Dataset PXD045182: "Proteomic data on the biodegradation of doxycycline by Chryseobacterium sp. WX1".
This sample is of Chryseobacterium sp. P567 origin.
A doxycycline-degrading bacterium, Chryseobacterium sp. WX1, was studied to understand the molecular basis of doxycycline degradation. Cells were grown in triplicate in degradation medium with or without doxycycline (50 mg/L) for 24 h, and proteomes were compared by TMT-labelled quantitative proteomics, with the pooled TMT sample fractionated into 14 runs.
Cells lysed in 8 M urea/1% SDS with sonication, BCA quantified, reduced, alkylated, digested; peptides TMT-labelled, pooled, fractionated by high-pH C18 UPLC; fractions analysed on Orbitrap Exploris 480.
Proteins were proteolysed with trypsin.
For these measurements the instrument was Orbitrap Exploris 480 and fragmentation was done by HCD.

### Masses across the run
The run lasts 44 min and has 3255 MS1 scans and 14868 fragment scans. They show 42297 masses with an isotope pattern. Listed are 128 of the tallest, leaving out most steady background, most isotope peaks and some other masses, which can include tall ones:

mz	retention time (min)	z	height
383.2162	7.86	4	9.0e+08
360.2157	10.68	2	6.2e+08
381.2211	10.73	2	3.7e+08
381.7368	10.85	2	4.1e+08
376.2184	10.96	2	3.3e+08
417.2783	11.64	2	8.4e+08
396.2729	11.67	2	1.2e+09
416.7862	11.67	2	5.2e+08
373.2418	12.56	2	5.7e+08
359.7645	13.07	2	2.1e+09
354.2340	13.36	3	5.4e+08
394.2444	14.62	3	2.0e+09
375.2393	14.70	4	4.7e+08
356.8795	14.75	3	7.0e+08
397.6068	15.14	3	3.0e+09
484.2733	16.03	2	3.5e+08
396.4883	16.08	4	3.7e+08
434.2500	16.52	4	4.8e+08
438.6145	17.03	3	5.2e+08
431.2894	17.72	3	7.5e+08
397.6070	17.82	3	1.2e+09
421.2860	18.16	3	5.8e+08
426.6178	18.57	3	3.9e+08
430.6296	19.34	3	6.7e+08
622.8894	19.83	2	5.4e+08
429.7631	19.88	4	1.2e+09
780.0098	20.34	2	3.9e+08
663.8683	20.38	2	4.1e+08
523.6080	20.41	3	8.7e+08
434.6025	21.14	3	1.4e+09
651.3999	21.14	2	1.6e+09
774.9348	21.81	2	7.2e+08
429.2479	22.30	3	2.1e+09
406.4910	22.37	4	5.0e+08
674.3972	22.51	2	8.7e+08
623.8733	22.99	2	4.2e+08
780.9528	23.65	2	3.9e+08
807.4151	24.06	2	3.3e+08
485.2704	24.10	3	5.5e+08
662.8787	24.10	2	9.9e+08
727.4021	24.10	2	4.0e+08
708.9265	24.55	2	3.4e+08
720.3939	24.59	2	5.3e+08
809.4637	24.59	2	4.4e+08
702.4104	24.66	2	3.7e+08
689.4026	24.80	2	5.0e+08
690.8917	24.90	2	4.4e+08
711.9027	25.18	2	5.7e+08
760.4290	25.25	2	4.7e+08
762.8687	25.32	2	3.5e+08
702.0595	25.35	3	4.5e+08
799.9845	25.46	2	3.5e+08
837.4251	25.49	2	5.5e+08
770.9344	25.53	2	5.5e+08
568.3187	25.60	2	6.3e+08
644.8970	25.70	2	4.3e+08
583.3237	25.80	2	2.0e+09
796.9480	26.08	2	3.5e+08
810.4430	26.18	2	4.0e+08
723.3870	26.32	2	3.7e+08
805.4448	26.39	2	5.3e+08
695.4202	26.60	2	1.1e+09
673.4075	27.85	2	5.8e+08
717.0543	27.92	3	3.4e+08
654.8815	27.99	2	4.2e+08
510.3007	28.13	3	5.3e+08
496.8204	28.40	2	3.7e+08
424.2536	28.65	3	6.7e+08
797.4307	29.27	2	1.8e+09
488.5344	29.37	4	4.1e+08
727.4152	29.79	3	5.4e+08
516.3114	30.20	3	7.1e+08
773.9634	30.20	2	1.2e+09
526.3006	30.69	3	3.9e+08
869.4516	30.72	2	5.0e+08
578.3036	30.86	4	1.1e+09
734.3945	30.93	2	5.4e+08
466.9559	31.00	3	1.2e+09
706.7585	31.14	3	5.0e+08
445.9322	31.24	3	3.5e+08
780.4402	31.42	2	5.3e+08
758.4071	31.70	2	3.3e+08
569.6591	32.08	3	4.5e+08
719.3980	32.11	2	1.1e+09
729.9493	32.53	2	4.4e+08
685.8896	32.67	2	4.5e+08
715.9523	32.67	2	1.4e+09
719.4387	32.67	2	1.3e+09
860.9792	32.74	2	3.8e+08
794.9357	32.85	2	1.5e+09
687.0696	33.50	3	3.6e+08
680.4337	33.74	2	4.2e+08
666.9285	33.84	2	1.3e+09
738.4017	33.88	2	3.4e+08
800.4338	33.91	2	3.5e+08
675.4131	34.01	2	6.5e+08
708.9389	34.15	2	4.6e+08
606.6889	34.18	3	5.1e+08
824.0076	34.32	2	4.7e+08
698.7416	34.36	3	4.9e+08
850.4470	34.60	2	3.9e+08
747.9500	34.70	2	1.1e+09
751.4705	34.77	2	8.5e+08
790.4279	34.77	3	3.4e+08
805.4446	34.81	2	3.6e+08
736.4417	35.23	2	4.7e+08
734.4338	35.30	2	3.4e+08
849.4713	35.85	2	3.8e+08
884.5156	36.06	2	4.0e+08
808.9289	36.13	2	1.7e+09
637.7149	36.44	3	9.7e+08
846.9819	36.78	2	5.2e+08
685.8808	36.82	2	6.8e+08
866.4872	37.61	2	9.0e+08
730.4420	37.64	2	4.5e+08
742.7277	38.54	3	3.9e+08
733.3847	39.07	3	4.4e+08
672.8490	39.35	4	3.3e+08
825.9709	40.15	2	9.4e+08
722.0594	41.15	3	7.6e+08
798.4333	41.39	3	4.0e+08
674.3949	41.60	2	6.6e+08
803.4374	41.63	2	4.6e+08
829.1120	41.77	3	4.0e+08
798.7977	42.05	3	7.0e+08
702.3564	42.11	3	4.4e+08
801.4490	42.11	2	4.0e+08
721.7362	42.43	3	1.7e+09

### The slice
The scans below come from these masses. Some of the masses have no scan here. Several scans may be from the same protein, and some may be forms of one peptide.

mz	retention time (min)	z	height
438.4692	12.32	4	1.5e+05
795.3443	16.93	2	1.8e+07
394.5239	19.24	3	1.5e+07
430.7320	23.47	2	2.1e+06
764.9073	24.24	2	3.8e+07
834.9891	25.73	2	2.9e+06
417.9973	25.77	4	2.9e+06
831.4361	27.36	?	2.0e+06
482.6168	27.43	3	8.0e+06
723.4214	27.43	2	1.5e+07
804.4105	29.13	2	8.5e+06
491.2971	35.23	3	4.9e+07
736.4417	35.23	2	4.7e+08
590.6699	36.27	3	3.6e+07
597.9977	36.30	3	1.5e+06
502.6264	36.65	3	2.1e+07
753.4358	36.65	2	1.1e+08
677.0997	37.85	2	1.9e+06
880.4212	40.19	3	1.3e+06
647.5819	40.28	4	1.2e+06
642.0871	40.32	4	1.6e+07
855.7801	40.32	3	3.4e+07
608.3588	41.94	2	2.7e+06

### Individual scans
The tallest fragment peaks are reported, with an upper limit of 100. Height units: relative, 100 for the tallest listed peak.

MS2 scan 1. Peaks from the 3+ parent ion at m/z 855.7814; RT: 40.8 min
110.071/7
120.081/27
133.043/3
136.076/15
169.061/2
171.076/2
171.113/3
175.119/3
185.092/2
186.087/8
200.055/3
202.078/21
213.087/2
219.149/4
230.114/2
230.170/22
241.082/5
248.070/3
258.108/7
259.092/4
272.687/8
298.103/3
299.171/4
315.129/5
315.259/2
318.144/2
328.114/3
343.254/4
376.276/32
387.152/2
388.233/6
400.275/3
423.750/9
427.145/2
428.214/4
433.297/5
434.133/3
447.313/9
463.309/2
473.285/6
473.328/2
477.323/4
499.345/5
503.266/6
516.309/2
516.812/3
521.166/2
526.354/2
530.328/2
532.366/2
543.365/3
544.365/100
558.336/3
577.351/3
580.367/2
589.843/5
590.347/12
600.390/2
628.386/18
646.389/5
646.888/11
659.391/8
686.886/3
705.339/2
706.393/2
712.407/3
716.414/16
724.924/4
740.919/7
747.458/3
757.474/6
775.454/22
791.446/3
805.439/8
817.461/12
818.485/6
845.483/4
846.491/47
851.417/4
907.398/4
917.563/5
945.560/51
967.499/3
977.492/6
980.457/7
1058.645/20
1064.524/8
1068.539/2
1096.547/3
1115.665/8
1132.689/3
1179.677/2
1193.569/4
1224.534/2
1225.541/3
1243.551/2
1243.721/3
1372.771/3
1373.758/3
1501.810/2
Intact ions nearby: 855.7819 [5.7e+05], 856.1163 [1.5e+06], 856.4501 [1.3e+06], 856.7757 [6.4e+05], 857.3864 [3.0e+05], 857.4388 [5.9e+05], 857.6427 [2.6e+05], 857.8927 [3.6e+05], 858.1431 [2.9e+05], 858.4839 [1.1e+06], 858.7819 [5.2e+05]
Suggested sequence: (+229.16)-IGVEFAVLGQEESC(+57.02)TGDPAK(+229.16) [99%]
From: (Fe-S)-binding protein (EG352_13750, A0A1Z3W5K4, Chryseobacterium indologenes)
Fragment annotation: 120.08 imm(F); 133.04 imm(C(cam)); 171.11 int(AV); 185.09 int(DP-CO); 186.09 int(GQ); 213.09 int(DP); 230.11 int(QE-CO); 230.17 cleaved tag; 241.08 int(EE-H2O); 248.07 int(SC(+57.02)); 258.11 int(QE); 259.09 int(EE); 272.69 y3^2; 299.17 int(LGQ); 315.13 int(GQE); 315.26 a1; 343.25 b1; 376.28 y1; 387.15 int(QEE); 400.28 b2; 428.21 int(LGQE); 434.13 int(C(+57.02)TGD); 447.31 y2; 499.35 b3; 526.35 y3-H2O; 544.37 y3; 600.39 a4; 628.39 b4; 659.39 y4; 716.41 y5; 747.46 a5; 775.45 b5; 817.46 y6; 846.49 b6; 851.42 y14-H2O^2; 917.56 a7; 945.56 b7; 977.49 y7; 1058.65 b8; 1064.52 y8; 1115.67 b9; 1193.57 y9; 1243.72 b10; 1372.77 b11; 1501.81 b12

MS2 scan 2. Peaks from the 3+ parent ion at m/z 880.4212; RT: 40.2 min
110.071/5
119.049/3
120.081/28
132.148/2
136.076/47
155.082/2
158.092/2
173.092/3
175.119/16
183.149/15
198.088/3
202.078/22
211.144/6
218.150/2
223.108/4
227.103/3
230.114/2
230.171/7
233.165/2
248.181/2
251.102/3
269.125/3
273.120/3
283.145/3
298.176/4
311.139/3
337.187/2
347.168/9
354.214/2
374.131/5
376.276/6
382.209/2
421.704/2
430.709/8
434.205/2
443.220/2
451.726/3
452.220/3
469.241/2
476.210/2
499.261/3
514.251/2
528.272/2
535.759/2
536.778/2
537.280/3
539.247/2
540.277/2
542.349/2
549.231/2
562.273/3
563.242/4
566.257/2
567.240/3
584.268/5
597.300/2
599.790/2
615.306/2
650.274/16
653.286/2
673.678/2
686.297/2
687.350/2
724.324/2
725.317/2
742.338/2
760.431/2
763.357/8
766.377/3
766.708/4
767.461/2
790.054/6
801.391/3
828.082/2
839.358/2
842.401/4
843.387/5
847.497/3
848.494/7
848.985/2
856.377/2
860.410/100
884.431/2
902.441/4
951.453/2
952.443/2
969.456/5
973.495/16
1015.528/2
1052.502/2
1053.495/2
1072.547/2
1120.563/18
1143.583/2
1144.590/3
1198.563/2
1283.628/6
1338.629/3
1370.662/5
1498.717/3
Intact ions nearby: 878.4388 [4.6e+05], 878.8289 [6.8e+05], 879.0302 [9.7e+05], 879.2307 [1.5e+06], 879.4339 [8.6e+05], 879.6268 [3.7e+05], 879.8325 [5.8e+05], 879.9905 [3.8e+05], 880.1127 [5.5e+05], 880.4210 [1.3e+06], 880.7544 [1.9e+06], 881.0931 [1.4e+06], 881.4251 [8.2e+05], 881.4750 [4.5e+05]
Suggested sequence: DSNGPISAGGITAGASYFIPLSSEGDR [99%]
From: Type IX secretion system membrane protein PorP/SprF (EU348_14020, A0A411DPK8, Chryseobacterium indologenes)
Fragment annotation: 120.08 imm(F); 136.08 imm(Y); 155.08 int(GP); 158.09 y1-NH3; 173.09 int(TA); 175.12 y1; 183.15 int(PI-CO); 211.14 int(PI); 223.11 int(SY-CO); 230.11 int(TAG); 251.10 int(SY); 269.13 int(NGP); 273.12 y2-NH3; 283.15 int(YF-CO); 298.18 int(PIS); 311.14 int(YF); 347.17 y3; 374.13 b4; 382.21 int(NGPI); 421.70 y8-H2O^2; 430.71 y8^2; 476.21 y4; 514.25 int(PLSSE); 563.24 y5; 566.26 b6-H2O; 567.24 b6-NH3; 584.27 b6; 650.27 y6; 653.29 b7-H2O; 724.32 b8-H2O; 725.32 b8-NH3; 742.34 b8; 763.36 y7; 839.36 b10-NH3; 842.40 y8-H2O; 843.39 y8-NH3; 856.38 b10; 860.41 y8; 951.45 b11-H2O; 952.44 b11-NH3; 969.46 b11; 973.50 y9; 1052.50 b12-H2O; 1053.50 b12-NH3; 1120.56 y10; 1198.56 b14; 1283.63 y11; 1338.63 b16-H2O; 1370.66 y12; 1498.72 y14

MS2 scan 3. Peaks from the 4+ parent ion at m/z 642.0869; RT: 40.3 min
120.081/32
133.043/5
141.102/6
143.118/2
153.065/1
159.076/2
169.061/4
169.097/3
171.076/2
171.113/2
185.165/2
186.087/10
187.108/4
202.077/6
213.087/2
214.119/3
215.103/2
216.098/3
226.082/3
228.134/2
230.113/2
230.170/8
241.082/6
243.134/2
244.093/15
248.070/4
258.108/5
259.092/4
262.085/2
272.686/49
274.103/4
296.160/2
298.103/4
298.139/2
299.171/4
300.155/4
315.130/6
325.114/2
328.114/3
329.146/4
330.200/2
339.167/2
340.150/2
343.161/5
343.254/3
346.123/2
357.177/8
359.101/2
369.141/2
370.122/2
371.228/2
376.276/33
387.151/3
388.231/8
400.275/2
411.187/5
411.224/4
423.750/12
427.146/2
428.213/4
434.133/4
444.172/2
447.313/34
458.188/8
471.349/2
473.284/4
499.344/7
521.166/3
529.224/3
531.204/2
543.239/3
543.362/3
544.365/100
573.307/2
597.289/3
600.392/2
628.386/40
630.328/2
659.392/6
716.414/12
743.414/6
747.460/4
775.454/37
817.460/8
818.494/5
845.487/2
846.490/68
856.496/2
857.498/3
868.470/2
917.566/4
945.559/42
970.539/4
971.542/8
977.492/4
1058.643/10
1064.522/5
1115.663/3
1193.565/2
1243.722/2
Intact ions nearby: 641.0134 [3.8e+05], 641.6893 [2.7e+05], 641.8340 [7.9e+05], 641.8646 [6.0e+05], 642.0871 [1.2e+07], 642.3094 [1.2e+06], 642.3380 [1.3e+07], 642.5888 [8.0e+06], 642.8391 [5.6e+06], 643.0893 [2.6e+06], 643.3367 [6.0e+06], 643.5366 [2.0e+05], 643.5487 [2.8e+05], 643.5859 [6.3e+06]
Same neutral mass as scan 1, at another charge. Shared peaks include that scan's y3, y3^2, y4, y5, y6, y7, y8 and y9.
Suggested sequence: (+229.16)-IGVEFAVLGQEESC(+57.02)TGDPAK(+229.16) [99%]
From: (Fe-S)-binding protein (EG352_13750, A0A1Z3W5K4, Chryseobacterium indologenes)
Fragment annotation: 120.08 imm(F); 133.04 imm(C(cam)); 141.10 int(PA-CO); 143.12 int(AV-CO); 159.08 int(TG); 169.10 int(PA); 171.11 int(AV); 186.09 int(GQ); 213.09 int(DP); 230.11 int(QE-CO); 230.17 cleaved tag; 241.08 int(EE-H2O); 248.07 int(SC(+57.02)); 258.11 int(QE); 259.09 int(EE); 262.09 int(C(+57.02)T); 272.69 y3^2; 274.10 int(TGD); 299.17 int(LGQ); 315.13 int(GQE); 328.11 int(EES-H2O); 330.20 y4^2; 343.25 b1; 346.12 int(EES); 369.14 int(QEE-H2O); 376.28 y1; 387.15 int(QEE); 400.28 b2; 428.21 int(LGQE); 434.13 int(C(+57.02)TGD); 444.17 int(GQEE); 447.31 y2; 471.35 a3; 499.34 b3; 544.37 y3; 597.29 y9^2; 600.39 a4; 628.39 b4; 659.39 y4; 716.41 y5; 747.46 a5; 775.45 b5; 817.46 y6; 818.49 a6; 846.49 b6; 917.57 a7; 945.56 b7; 977.49 y7; 1058.64 b8; 1064.52 y8; 1115.66 b9; 1193.57 y9; 1243.72 b10

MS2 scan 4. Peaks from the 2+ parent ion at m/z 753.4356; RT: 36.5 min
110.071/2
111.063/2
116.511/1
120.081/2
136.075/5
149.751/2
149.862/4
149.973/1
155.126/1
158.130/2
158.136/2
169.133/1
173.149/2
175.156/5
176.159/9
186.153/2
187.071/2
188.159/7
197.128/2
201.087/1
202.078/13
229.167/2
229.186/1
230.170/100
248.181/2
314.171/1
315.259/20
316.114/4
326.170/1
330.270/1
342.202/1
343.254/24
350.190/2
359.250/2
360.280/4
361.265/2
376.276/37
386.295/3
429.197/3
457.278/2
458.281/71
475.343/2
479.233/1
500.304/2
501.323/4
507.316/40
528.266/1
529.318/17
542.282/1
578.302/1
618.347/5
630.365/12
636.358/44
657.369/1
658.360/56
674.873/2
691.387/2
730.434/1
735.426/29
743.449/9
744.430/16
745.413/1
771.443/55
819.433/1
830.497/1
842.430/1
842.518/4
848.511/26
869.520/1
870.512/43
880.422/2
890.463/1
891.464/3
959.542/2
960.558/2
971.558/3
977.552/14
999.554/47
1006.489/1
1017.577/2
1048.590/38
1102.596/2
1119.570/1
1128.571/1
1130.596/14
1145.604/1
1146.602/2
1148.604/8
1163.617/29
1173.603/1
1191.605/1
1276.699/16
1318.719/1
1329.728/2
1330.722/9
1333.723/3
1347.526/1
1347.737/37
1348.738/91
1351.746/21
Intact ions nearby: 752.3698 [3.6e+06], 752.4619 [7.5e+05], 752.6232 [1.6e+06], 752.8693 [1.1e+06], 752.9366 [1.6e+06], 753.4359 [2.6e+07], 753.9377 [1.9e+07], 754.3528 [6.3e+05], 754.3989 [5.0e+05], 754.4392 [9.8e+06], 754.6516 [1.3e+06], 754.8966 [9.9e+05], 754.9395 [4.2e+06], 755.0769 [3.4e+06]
Suggested sequence: (+229.16)-LDAELVEMK(+229.16) [99%]
From: (Fe-S)-binding protein (EG352_13750, A0A1Z3W5K4, Chryseobacterium indologenes)
Fragment annotation: 187.07 int(DA); 201.09 int(AE); 230.17 cleaved tag; 314.17 int(AEL); 315.26 a1; 316.11 int(DAE); 342.20 int(ELV); 343.25 b1; 359.25 y1-NH3; 376.28 y1; 429.20 int(DAEL); 458.28 b2; 501.32 a3; 507.32 y2; 529.32 b3; 618.35 y3-H2O; 630.37 a4; 636.36 y3; 658.36 b4; 735.43 y4; 743.45 a5; 744.43 precursor-H2O^2; 771.44 b5; 830.50 y5-H2O; 842.52 a6; 848.51 y5; 870.51 b6; 959.54 y6-H2O; 971.56 a7; 977.55 y6; 999.55 b7; 1048.59 y7; 1102.60 a8; 1130.60 b8; 1145.60 y8-H2O; 1163.62 y8

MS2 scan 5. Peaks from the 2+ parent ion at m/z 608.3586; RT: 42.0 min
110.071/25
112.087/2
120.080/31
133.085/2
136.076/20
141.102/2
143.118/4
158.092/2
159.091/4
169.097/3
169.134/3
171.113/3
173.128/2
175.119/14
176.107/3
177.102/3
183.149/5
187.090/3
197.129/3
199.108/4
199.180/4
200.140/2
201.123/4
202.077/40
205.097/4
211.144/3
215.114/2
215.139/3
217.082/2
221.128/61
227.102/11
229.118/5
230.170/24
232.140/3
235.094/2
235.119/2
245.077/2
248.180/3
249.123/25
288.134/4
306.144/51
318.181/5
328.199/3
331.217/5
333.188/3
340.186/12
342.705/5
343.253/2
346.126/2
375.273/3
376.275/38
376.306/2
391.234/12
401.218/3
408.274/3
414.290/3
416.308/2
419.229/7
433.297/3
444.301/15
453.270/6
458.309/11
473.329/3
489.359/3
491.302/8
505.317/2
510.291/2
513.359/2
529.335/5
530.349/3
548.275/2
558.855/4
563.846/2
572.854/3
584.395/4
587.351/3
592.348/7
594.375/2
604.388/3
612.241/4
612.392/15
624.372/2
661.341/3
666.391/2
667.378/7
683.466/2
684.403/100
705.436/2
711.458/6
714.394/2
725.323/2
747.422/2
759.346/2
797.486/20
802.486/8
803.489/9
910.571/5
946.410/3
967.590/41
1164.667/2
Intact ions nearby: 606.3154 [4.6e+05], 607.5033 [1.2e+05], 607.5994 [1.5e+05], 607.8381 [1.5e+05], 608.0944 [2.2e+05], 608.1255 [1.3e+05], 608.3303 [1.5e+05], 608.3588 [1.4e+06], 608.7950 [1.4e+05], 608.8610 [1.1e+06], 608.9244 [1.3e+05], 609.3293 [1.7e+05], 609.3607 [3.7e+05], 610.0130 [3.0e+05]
Suggested sequence: TFGLIPELLGR [99%]
From: ATP-dependent Clp protease ATP-binding subunit ClpX (clpX, A0A411DSL8, Chryseobacterium indologenes)
Fragment annotation: 112.09 imm(R-NH3); 120.08 imm(F); 143.12 int(GL-CO); 158.09 y1-NH3; 171.11 int(GL); 175.12 y1; 177.10 int(FG-CO); 183.15 int(IP-CO); 199.11 int(PE-CO); 205.10 int(FG); 211.14 int(IP); 215.11 y2-NH3; 221.13 a2; 227.10 int(PE); 232.14 y2; 249.12 b2; 288.13 b3-H2O; 306.14 b3; 318.18 int(FGL); 328.20 y3-NH3; 340.19 int(IPE); 342.71 y6^2; 391.23 a4; 401.22 b4-H2O; 419.23 b4; 453.27 int(LIPE); 458.31 y4; 510.29 int(PELLG); 587.35 y5; 666.39 y6-H2O; 667.38 y6-NH3; 684.40 y6; 797.49 y7; 910.57 y8; 967.59 y9

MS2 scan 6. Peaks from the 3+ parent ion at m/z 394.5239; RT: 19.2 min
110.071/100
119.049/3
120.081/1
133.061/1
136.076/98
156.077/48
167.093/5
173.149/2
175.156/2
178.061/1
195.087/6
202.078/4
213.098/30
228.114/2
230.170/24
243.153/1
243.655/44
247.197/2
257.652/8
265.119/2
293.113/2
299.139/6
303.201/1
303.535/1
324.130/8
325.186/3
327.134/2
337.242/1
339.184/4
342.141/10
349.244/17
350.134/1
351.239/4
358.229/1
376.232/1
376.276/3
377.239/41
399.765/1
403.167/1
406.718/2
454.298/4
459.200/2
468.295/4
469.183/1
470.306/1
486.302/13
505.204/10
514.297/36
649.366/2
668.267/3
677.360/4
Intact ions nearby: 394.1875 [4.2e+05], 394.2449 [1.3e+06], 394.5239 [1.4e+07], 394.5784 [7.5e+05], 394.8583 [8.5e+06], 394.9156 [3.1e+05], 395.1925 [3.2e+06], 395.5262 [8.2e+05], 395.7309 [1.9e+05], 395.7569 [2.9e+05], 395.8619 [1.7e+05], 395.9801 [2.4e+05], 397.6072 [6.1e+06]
Suggested sequence: (+229.16)-FHYYEGH [99%]
From: Purine nucleoside phosphorylase (EG352_12140, A0A3G5YZM3, Chryseobacterium indologenes)
Fragment annotation: 110.07 imm(H); 120.08 imm(F); 136.08 imm(Y); 156.08 y1; 195.09 y2-H2O; 213.10 y2; 230.17 cleaved tag; 257.65 b2^2; 265.12 int(YE-CO); 293.11 int(YE); 299.14 int(YY-CO); 324.13 y3-H2O; 327.13 int(YY); 339.18 b3^2; 342.14 y3; 349.24 a1; 350.13 int(YEG); 377.24 b1; 403.17 y6^2; 486.30 a2; 505.20 y4; 514.30 b2; 649.37 a3; 668.27 y5; 677.36 b3

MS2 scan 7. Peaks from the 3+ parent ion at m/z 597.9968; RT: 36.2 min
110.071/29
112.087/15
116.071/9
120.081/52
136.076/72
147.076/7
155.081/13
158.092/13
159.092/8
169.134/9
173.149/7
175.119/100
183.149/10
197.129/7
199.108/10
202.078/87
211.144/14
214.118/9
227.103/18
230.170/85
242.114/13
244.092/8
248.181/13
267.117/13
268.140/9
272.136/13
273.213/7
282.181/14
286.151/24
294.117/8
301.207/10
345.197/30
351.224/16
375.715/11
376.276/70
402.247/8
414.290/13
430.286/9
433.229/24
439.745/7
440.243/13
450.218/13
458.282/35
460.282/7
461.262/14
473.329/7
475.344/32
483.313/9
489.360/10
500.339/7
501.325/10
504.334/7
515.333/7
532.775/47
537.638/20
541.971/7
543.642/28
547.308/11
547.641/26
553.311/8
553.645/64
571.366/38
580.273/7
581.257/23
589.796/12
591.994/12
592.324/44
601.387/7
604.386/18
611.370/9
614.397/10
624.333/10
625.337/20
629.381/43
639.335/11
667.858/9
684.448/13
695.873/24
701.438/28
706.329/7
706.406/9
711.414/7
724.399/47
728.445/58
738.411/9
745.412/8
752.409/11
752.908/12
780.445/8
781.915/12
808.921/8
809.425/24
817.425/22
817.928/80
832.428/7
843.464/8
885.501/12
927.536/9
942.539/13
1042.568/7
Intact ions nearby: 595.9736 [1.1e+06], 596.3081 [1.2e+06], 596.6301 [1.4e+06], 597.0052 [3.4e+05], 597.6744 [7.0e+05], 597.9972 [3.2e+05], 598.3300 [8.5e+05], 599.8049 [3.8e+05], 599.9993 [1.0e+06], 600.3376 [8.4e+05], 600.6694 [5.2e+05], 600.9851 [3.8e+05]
Suggested sequence: (+229.16)-DIILNEDNVLINR with a sodium ion in place of a proton (+21.982 Da); the site is not settled [90%]
From: ATP-dependent Clp protease ATP-binding subunit ClpX (clpX, A0A411DSL8, Chryseobacterium indologenes)
Fragment annotation: 112.09 imm(R-NH3); 158.09 y1-NH3; 175.12 y1; 230.17 cleaved tag; 272.14 y2-NH3; 345.20 b1; 402.25 y3; 430.29 a2; 433.23 y7^2; 458.28 b2; 515.33 y4; 571.37 b3; 591.99 precursor-H2O^3; 592.32 precursor-NH3^3; 614.40 y5; 667.86 y11^2; 684.45 b4; 711.41 y6-NH3; 724.40 y12^2; 728.45 y6; 927.54 b6

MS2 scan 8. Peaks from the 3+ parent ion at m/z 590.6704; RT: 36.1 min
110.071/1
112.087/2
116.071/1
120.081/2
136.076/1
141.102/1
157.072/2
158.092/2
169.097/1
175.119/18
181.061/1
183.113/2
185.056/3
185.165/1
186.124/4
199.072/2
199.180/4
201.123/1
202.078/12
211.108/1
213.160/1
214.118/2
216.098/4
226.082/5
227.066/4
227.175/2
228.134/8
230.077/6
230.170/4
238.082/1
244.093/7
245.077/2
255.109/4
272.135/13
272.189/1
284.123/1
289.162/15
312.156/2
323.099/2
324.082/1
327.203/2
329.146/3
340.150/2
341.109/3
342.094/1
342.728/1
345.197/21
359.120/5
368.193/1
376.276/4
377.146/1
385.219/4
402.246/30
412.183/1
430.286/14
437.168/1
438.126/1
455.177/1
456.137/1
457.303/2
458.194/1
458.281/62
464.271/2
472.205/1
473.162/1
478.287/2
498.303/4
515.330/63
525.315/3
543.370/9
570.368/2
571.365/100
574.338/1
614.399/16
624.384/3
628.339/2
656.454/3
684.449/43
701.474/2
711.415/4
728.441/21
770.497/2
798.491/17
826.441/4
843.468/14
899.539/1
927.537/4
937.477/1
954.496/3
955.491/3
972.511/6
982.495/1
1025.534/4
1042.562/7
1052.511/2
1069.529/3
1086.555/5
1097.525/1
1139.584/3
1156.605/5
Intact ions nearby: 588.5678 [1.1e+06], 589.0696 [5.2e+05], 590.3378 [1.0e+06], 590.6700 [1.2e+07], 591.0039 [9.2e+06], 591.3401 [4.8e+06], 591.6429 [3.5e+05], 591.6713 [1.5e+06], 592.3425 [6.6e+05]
Compared with scan 7, the neutral mass is about 21.98 Da lighter. Shared peaks include that scan's b3, b4, b6, y1, y3, y4, y5 and y6.
Suggested sequence: (+229.16)-DIILNEDNVLINR [99%]
From: ATP-dependent Clp protease ATP-binding subunit ClpX (clpX, A0A411DSL8, Chryseobacterium indologenes)
Fragment annotation: 112.09 imm(R-NH3); 158.09 y1-NH3; 175.12 y1; 185.17 int(VL-CO); 186.12 int(NV-CO); 199.18 int(II-CO); 213.16 int(VL); 214.12 int(NV); 216.10 int(NE-CO); 226.08 int(NE-H2O); 227.07 int(ED-H2O); 227.18 int(II); 228.13 int(LN); 230.08 int(DN); 230.17 cleaved tag; 244.09 int(NE); 245.08 int(ED); 272.14 y2-NH3; 289.16 y2; 327.20 int(NVL); 329.15 int(DNV); 341.11 int(NED-H2O); 345.20 b1; 359.12 int(NED); 385.22 y3-NH3; 402.25 y3; 430.29 a2; 458.28 b2; 472.21 int(LNED); 473.16 int(NEDN); 498.30 y4-NH3; 515.33 y4; 543.37 a3; 571.37 b3; 614.40 y5; 656.45 a4; 684.45 b4; 711.42 y6-NH3; 728.44 y6; 770.50 a5; 798.49 b5; 826.44 y7-NH3; 843.47 y7; 899.54 a6; 927.54 b6; 954.50 y8-H2O; 955.49 y8-NH3; 972.51 y8; 1025.53 b7-NH3; 1042.56 b7; 1069.53 y9-NH3; 1086.56 y9; 1139.58 b8-NH3; 1156.61 b8

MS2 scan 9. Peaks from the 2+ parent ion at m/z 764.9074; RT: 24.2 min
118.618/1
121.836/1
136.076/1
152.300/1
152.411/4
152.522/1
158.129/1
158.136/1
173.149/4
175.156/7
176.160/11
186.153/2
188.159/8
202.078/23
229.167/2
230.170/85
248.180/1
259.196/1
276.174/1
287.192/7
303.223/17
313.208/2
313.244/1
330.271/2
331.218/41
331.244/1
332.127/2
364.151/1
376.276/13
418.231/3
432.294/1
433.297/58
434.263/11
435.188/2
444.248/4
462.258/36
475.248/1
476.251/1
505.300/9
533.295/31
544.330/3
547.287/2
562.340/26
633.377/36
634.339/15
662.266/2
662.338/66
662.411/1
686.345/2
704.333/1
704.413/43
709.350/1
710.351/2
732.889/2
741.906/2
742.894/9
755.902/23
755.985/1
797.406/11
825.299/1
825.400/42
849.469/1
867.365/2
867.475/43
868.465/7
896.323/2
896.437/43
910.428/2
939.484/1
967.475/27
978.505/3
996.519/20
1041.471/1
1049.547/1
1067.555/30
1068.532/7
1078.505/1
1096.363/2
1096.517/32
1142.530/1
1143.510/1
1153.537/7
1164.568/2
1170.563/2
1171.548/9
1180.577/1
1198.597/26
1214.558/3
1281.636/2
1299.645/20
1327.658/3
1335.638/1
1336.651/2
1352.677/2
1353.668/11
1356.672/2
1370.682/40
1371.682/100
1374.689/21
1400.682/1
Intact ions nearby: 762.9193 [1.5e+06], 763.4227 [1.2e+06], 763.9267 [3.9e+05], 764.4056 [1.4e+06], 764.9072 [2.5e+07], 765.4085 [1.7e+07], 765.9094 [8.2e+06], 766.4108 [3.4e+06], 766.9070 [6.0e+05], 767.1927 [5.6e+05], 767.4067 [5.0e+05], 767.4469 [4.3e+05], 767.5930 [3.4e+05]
Suggested sequence: (+229.16)-TMAEYAAEGK(+229.16) [99%]
From: (Fe-S)-binding protein (EG352_13750, A0A1Z3W5K4, Chryseobacterium indologenes)
Fragment annotation: 136.08 imm(Y); 230.17 cleaved tag; 303.22 a1; 331.22 b1; 332.13 int(MAE); 364.15 int(AEY); 376.28 y1; 433.30 y2; 434.26 a2; 435.19 int(AEYA); 444.25 b2-H2O; 462.26 b2; 505.30 a3; 533.30 b3; 544.33 y3-H2O; 562.34 y3; 633.38 y4; 634.34 a4; 662.34 b4; 704.41 y5; 755.90 precursor-H2O^2; 797.41 a5; 825.40 b5; 849.47 y6-H2O; 867.48 y6; 896.44 b6; 939.48 a7; 967.48 b7; 978.51 y7-H2O; 996.52 y7; 1049.55 y8-H2O; 1067.56 y8; 1078.51 b8-H2O; 1096.52 b8; 1153.54 b9; 1180.58 y9-H2O; 1198.60 y9

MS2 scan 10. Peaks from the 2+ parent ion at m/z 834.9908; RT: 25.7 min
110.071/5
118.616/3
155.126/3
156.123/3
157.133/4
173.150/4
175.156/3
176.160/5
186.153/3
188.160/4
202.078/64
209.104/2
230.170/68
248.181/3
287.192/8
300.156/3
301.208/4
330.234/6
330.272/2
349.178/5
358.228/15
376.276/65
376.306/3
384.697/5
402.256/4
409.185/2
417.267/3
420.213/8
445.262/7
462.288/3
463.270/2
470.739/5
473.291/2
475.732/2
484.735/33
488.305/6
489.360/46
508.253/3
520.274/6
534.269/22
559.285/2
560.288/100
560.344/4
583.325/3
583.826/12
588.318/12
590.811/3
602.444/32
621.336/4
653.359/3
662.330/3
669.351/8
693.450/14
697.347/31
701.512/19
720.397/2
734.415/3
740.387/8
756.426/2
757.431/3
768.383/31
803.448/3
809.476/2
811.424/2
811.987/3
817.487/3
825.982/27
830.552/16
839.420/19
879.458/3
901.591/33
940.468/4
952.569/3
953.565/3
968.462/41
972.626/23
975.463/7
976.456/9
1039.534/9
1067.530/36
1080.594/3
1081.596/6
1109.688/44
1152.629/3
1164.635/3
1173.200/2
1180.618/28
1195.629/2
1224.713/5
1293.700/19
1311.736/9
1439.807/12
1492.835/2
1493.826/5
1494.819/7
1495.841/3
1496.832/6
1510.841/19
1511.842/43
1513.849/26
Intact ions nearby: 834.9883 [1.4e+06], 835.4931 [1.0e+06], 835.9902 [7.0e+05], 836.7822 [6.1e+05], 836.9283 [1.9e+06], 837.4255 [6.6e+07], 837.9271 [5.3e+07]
Suggested sequence: (+229.16)-GASDHAAEVILK(+229.16) [99%]
From: Lipid-A-disaccharide synthase (AOB46_19055, A0A0N1KRL7, Chryseobacterium indologenes)
Fragment annotation: 110.07 imm(H); 209.10 int(HA); 230.17 cleaved tag; 287.19 b1; 300.16 int(AEV); 330.23 a2; 358.23 b2; 376.28 y1; 384.70 b6^2; 409.19 int(HAAE); 417.27 a3; 420.21 b7^2; 445.26 b3; 475.73 b8-H2O^2; 484.74 b8^2; 489.36 y2; 534.27 b9^2; 560.29 b4; 590.81 b10^2; 602.44 y3; 669.35 a5; 697.35 b5; 701.51 y4; 740.39 a6; 768.38 b6; 811.42 a7; 825.98 precursor-H2O^2; 830.55 y5; 839.42 b7; 901.59 y6; 940.47 a8; 968.46 b8; 972.63 y7; 1039.53 a9; 1067.53 b9; 1109.69 y8; 1180.62 b10; 1224.71 y9; 1293.70 b11; 1311.74 y10

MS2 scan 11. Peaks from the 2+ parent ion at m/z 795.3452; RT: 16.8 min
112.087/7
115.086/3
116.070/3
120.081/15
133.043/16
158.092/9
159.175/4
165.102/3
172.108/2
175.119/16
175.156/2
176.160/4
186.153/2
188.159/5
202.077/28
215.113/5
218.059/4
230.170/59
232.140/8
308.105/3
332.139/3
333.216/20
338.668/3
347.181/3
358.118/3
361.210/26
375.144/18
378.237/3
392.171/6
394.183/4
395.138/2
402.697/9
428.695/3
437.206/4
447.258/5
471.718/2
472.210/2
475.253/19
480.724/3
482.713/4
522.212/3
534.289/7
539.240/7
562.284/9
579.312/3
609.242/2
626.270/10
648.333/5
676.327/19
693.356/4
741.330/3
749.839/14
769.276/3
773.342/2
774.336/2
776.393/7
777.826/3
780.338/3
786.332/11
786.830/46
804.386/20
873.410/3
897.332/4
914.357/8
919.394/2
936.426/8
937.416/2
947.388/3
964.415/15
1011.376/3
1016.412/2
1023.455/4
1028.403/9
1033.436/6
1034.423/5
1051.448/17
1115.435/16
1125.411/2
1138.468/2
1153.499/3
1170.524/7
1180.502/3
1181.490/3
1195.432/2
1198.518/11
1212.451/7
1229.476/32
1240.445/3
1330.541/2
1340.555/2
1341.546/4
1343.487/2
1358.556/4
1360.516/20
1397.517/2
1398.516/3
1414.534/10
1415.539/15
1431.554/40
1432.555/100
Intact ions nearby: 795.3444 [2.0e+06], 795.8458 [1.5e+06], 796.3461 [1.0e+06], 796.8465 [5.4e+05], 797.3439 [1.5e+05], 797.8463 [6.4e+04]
Suggested sequence: (+229.16)-MNSNQC(+57.02)SFC(+57.02)GR [99%]
From: ATP-dependent Clp protease ATP-binding subunit ClpX (clpX, A0A411DSL8, Chryseobacterium indologenes)
Fragment annotation: 112.09 imm(R-NH3); 120.08 imm(F); 133.04 imm(C(cam)); 158.09 y1-NH3; 175.12 y1; 215.11 y2-NH3; 218.06 int(C(+57.02)G); 230.17 cleaved tag; 232.14 y2; 308.11 int(FC(+57.02)); 333.22 a1; 361.21 b1; 375.14 y3-NH3; 392.17 y3; 395.14 int(C(+57.02)SF); 447.26 a2; 475.25 b2; 522.21 y4-NH3; 534.29 a3; 539.24 y4; 562.28 b3; 609.24 y5-NH3; 626.27 y5; 648.33 a4; 676.33 b4; 769.28 y6-NH3; 776.39 a5; 786.33 precursor-H2O^2; 786.83 precursor-NH3^2; 804.39 b5; 897.33 y7-NH3; 914.36 y7; 936.43 a6; 947.39 b6-NH3; 964.42 b6; 1011.38 y8-NH3; 1023.46 a7; 1028.40 y8; 1033.44 b7-H2O; 1034.42 b7-NH3; 1051.45 b7; 1115.44 y9; 1170.52 a8; 1180.50 b8-H2O; 1181.49 b8-NH3; 1198.52 b8; 1212.45 y10-NH3; 1229.48 y10; 1358.56 b9

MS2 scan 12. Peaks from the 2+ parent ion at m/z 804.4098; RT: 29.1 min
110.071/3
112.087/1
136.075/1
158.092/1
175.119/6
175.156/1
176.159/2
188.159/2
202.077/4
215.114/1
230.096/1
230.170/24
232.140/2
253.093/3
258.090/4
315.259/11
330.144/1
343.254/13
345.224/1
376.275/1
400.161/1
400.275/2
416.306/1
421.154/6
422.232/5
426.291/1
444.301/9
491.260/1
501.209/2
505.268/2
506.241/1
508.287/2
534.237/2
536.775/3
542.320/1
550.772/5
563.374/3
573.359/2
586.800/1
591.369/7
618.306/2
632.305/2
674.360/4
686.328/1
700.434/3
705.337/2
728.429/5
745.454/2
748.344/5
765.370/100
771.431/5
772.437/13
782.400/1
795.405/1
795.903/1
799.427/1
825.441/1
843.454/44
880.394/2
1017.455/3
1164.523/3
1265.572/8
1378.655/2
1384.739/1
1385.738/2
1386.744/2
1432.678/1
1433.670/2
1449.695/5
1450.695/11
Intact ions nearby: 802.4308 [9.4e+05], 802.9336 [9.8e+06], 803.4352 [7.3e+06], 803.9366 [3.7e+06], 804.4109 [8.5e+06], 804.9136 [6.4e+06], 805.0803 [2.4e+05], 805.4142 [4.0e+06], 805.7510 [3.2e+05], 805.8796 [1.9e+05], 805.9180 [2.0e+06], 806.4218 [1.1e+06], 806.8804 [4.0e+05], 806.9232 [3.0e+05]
Suggested sequence: (+229.16)-ITFHDPC(+57.02)YLGR [99%]
From: (Fe-S)-binding protein (EG352_13750, A0A1Z3W5K4, Chryseobacterium indologenes)
Fragment annotation: 110.07 imm(H); 112.09 imm(R-NH3); 136.08 imm(Y); 158.09 y1-NH3; 175.12 y1; 215.11 y2-NH3; 230.10 int(PC(+57.02)-CO); 230.17 cleaved tag; 232.14 y2; 253.09 int(HD); 258.09 int(PC(+57.02)); 315.26 a1; 343.25 b1; 345.22 y3; 400.16 int(FHD); 416.31 a2; 421.15 int(PC(+57.02)Y); 422.23 b5^2; 426.29 b2-H2O; 444.30 b2; 491.26 y4-NH3; 501.21 int(TFHD); 508.29 y4; 534.24 int(PC(+57.02)YL); 550.77 b7^2; 563.37 a3; 573.36 b3-H2O; 591.37 b3; 632.31 b8^2; 700.43 a4; 728.43 b4; 748.34 y6-NH3; 765.37 y6; 795.41 precursor-H2O^2; 795.90 precursor-NH3^2; 825.44 b5-H2O; 843.45 b5; 880.39 y7; 1017.46 y8; 1164.52 y9; 1265.57 y10

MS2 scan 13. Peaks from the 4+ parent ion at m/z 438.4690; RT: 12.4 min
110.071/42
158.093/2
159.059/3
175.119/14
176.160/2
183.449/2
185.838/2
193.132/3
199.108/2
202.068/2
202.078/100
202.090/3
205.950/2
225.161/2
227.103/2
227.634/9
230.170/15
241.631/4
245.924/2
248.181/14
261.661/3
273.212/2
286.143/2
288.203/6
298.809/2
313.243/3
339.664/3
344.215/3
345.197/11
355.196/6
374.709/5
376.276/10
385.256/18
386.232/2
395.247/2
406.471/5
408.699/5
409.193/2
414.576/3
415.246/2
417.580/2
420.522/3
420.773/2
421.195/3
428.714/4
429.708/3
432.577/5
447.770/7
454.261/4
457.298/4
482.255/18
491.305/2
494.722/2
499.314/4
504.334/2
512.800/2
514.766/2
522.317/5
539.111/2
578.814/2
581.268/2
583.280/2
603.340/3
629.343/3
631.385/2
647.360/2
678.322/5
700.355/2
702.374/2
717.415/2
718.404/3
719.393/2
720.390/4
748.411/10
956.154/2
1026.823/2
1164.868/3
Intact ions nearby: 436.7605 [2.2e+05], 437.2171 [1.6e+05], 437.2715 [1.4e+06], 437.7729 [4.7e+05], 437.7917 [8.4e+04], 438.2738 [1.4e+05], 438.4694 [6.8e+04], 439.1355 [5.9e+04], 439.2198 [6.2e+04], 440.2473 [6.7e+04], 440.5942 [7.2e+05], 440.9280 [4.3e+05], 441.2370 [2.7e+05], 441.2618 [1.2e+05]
Suggested sequence: (+229.16)-DHINM(+15.99)M(+15.99)PEHPLR [99%]
From: Purine nucleoside phosphorylase (EG352_12140, A0A3G5YZM3, Chryseobacterium indologenes)
Fragment annotation: 110.07 imm(H); 158.09 y1-NH3; 175.12 y1; 193.13 y3^2; 230.17 cleaved tag; 241.63 b2^2; 261.66 y4^2; 288.20 y2; 345.20 b1; 355.20 b4^2; 374.71 y6^2; 385.26 y3; 428.71 b5^2; 454.26 a2; 482.26 b2; 522.32 y4; 748.41 y6

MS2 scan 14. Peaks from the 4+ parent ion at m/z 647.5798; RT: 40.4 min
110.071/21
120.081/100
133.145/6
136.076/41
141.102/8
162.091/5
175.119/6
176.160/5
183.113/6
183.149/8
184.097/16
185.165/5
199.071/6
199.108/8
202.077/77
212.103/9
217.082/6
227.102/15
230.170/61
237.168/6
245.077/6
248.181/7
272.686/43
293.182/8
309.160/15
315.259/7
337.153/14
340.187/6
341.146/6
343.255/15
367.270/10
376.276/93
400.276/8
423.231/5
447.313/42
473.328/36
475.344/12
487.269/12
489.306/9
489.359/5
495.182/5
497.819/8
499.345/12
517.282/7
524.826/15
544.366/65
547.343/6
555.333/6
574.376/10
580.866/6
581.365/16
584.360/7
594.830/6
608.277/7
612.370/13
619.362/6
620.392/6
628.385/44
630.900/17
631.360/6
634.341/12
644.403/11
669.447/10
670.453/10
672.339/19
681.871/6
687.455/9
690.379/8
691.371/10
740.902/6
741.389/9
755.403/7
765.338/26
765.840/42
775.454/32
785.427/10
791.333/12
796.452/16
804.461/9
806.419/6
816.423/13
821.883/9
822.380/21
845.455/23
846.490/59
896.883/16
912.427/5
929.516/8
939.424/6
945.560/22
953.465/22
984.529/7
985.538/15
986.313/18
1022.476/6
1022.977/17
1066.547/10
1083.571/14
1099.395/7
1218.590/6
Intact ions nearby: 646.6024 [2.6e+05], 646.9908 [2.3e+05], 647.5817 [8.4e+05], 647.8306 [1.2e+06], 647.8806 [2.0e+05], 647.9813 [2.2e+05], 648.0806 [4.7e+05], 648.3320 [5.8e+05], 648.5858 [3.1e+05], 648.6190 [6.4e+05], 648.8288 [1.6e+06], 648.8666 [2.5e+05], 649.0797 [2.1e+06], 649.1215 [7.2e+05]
Relative to scan 1, the neutral mass is about 21.97 Da heavier. The peaks in common include that scan's b4, b5, b6, b7, y1, y2, y3 and y3^2.
Suggested sequence: (+229.16)-IGVEFAVLGQEESC(+57.02)TGDPAK(+229.16) and a sodium ion in place of a proton (+21.982 Da), position not fixed by the fragments [90%]
From: (Fe-S)-binding protein (EG352_13750, A0A1Z3W5K4, Chryseobacterium indologenes)
Fragment annotation: 120.08 imm(F); 230.17 cleaved tag; 272.69 y3^2; 315.26 a1; 341.15 int(GDPA); 343.26 b1; 376.28 y1; 400.28 b2; 447.31 y2; 499.35 b3; 544.37 y3; 608.28 y9^2; 628.39 b4; 765.34 y12^2; 765.84 y12^2 iso1; 775.45 b5; 821.88 y13^2; 846.49 b6; 945.56 b7

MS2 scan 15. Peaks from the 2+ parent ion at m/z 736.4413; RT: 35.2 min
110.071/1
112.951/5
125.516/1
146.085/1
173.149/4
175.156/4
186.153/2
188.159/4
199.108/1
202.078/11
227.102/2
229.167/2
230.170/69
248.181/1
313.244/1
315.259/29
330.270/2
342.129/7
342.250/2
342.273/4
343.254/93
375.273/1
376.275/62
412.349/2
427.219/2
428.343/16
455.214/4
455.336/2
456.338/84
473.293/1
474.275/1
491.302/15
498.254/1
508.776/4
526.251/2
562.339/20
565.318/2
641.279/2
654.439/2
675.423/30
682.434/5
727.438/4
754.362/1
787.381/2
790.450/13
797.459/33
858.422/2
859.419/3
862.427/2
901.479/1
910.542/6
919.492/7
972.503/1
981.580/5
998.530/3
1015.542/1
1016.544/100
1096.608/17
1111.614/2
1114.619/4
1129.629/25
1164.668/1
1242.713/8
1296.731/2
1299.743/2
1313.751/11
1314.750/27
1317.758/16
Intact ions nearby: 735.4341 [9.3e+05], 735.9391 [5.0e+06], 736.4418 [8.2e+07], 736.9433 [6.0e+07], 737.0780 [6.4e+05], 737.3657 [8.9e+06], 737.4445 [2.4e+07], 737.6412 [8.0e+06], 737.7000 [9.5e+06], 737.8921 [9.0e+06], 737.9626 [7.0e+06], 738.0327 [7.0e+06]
Suggested sequence: (+229.16)-LLPEDIADK(+229.16) [99%]
From: Uridine phosphorylase (AOB46_10640, A0A0N0IW62, Chryseobacterium indologenes)
Fragment annotation: 199.11 int(PE-CO); 227.10 int(PE); 230.17 cleaved tag; 315.26 a1; 342.13 int(PED); 343.25 b1; 376.28 y1; 428.34 a2; 455.21 int(LPED); 456.34 b2; 473.29 y2-H2O; 474.28 y2-NH3; 491.30 y2; 508.78 y7^2; 526.25 int(PEDIA); 562.34 y3; 565.32 y8^2; 641.28 int(PEDIAD); 654.44 a4; 675.42 y4; 682.43 b4; 727.44 precursor-H2O^2; 790.45 y5; 797.46 b5; 901.48 y6-H2O; 910.54 b6; 919.49 y6; 981.58 b7; 998.53 y7-H2O; 1016.54 y7; 1096.61 b8; 1111.61 y8-H2O; 1129.63 y8

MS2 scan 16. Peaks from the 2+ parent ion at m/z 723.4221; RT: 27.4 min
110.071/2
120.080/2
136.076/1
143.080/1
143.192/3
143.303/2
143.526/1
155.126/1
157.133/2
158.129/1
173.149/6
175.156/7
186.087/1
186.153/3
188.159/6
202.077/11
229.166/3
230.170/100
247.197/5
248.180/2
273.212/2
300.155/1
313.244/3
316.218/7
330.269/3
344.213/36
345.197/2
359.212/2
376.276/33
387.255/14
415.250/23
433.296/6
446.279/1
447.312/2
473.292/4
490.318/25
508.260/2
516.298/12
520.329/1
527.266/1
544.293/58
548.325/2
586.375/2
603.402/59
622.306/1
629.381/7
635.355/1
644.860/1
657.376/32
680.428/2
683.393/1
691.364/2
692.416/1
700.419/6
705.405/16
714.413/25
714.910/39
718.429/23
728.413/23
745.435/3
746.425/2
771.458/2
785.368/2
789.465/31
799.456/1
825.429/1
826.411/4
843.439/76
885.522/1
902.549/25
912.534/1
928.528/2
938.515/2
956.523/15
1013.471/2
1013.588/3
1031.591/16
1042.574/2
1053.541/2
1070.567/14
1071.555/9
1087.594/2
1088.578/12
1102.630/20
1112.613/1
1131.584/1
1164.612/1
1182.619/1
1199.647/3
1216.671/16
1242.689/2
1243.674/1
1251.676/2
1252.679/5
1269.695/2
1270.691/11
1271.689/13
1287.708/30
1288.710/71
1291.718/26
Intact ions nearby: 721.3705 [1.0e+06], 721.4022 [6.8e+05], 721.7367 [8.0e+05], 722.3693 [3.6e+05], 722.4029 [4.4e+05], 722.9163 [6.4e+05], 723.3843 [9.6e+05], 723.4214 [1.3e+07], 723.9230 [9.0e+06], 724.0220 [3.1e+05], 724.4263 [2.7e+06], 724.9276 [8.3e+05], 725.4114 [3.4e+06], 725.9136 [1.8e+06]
Suggested sequence: (+229.16)-NAELADLNK(+229.16) [99%]
From: N-acetyltransferase family protein (EU348_21535, A0A411DTI1, Chryseobacterium indologenes)
Fragment annotation: 230.17 cleaved tag; 300.16 int(LAD); 316.22 a1; 344.21 b1; 376.28 y1; 387.26 a2; 415.25 b2; 473.29 y2-NH3; 490.32 y2; 516.30 y7^2; 527.27 b3-NH3; 544.29 b3; 586.38 y3-NH3; 603.40 y3; 629.38 a4; 657.38 b4; 700.42 y4-H2O; 714.41 precursor-H2O^2; 714.91 precursor-NH3^2; 718.43 y4; 728.41 b5; 771.46 y5-H2O; 789.47 y5; 825.43 b6-H2O; 826.41 b6-NH3; 843.44 b6; 885.52 y6-NH3; 902.55 y6; 928.53 a7; 938.52 b7-H2O; 956.52 b7; 1013.59 y7-H2O; 1031.59 y7; 1042.57 a8; 1053.54 b8-NH3; 1070.57 b8; 1102.63 y8

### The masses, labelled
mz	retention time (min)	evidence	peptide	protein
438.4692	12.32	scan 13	(+229.16)-DHINM(+15.99)M(+15.99)PEHPLR	Purine nucleoside phosphorylase (A0A3G5YZM3)
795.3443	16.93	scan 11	(+229.16)-MNSNQC(+57.02)SFC(+57.02)GR	clpX
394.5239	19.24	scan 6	(+229.16)-FHYYEGH	Purine nucleoside phosphorylase (A0A3G5YZM3)
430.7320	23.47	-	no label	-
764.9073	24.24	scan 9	(+229.16)-TMAEYAAEGK(+229.16)	(Fe-S)-binding protein (A0A1Z3W5K4)
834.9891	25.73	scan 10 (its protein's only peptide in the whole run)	(+229.16)-GASDHAAEVILK(+229.16)	Lipid-A-disaccharide synthase (A0A0N1KRL7) (rests on one peptide)
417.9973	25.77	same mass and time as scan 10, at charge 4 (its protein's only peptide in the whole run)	(+229.16)-GASDHAAEVILK(+229.16)	Lipid-A-disaccharide synthase (A0A0N1KRL7) (rests on one peptide)
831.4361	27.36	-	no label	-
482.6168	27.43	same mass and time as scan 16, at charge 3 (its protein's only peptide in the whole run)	(+229.16)-NAELADLNK(+229.16)	N-acetyltransferase family protein (A0A411DTI1) (rests on one peptide)
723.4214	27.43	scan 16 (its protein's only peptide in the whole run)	(+229.16)-NAELADLNK(+229.16)	N-acetyltransferase family protein (A0A411DTI1) (rests on one peptide)
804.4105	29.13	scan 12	(+229.16)-ITFHDPC(+57.02)YLGR	(Fe-S)-binding protein (A0A1Z3W5K4)
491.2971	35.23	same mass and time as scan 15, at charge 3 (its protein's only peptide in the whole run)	(+229.16)-LLPEDIADK(+229.16)	Uridine phosphorylase (A0A0N0IW62) (rests on one peptide)
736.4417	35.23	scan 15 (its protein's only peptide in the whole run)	(+229.16)-LLPEDIADK(+229.16)	Uridine phosphorylase (A0A0N0IW62) (rests on one peptide)
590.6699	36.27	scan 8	(+229.16)-DIILNEDNVLINR	clpX
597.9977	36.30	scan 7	(+229.16)-DIILNEDNVLINR with a sodium ion in place of a proton (+21.982 Da); the site is not settled	clpX
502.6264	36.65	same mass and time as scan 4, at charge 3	(+229.16)-LDAELVEMK(+229.16)	(Fe-S)-binding protein (A0A1Z3W5K4)
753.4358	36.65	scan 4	(+229.16)-LDAELVEMK(+229.16)	(Fe-S)-binding protein (A0A1Z3W5K4)
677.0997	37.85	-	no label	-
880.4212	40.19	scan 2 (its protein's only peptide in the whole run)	DSNGPISAGGITAGASYFIPLSSEGDR	Type IX secretion system membrane protein PorP/SprF (A0A411DPK8) (rests on one peptide)
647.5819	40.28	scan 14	(+229.16)-IGVEFAVLGQEESC(+57.02)TGDPAK(+229.16) + a sodium ion in place of a proton (+21.982 Da) (site open)	(Fe-S)-binding protein (A0A1Z3W5K4)
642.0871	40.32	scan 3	(+229.16)-IGVEFAVLGQEESC(+57.02)TGDPAK(+229.16)	(Fe-S)-binding protein (A0A1Z3W5K4)
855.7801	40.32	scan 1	(+229.16)-IGVEFAVLGQEESC(+57.02)TGDPAK(+229.16)	(Fe-S)-binding protein (A0A1Z3W5K4)
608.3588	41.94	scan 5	TFGLIPELLGR	clpX

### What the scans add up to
- Scans 1, 3, 4, 9, 12 and 14: 4 peptides of (Fe-S)-binding protein (EG352_13750, A0A1Z3W5K4, Chryseobacterium indologenes). These scans cover residues 7-16, 48-67, 146-156 and 171-179 of its 261 residues.
- Scans 5, 7, 8 and 11: 3 peptides of ATP-dependent Clp protease ATP-binding subunit ClpX (clpX, A0A411DSL8, Chryseobacterium indologenes). These scans cover residues 1-11, 288-298 and 383-395 of its 395 residues.
- Scans 6 and 13: 2 peptides of Purine nucleoside phosphorylase (EG352_12140, A0A3G5YZM3, Chryseobacterium indologenes). These scans cover residues 80-86 and 129-140 of its 271 residues.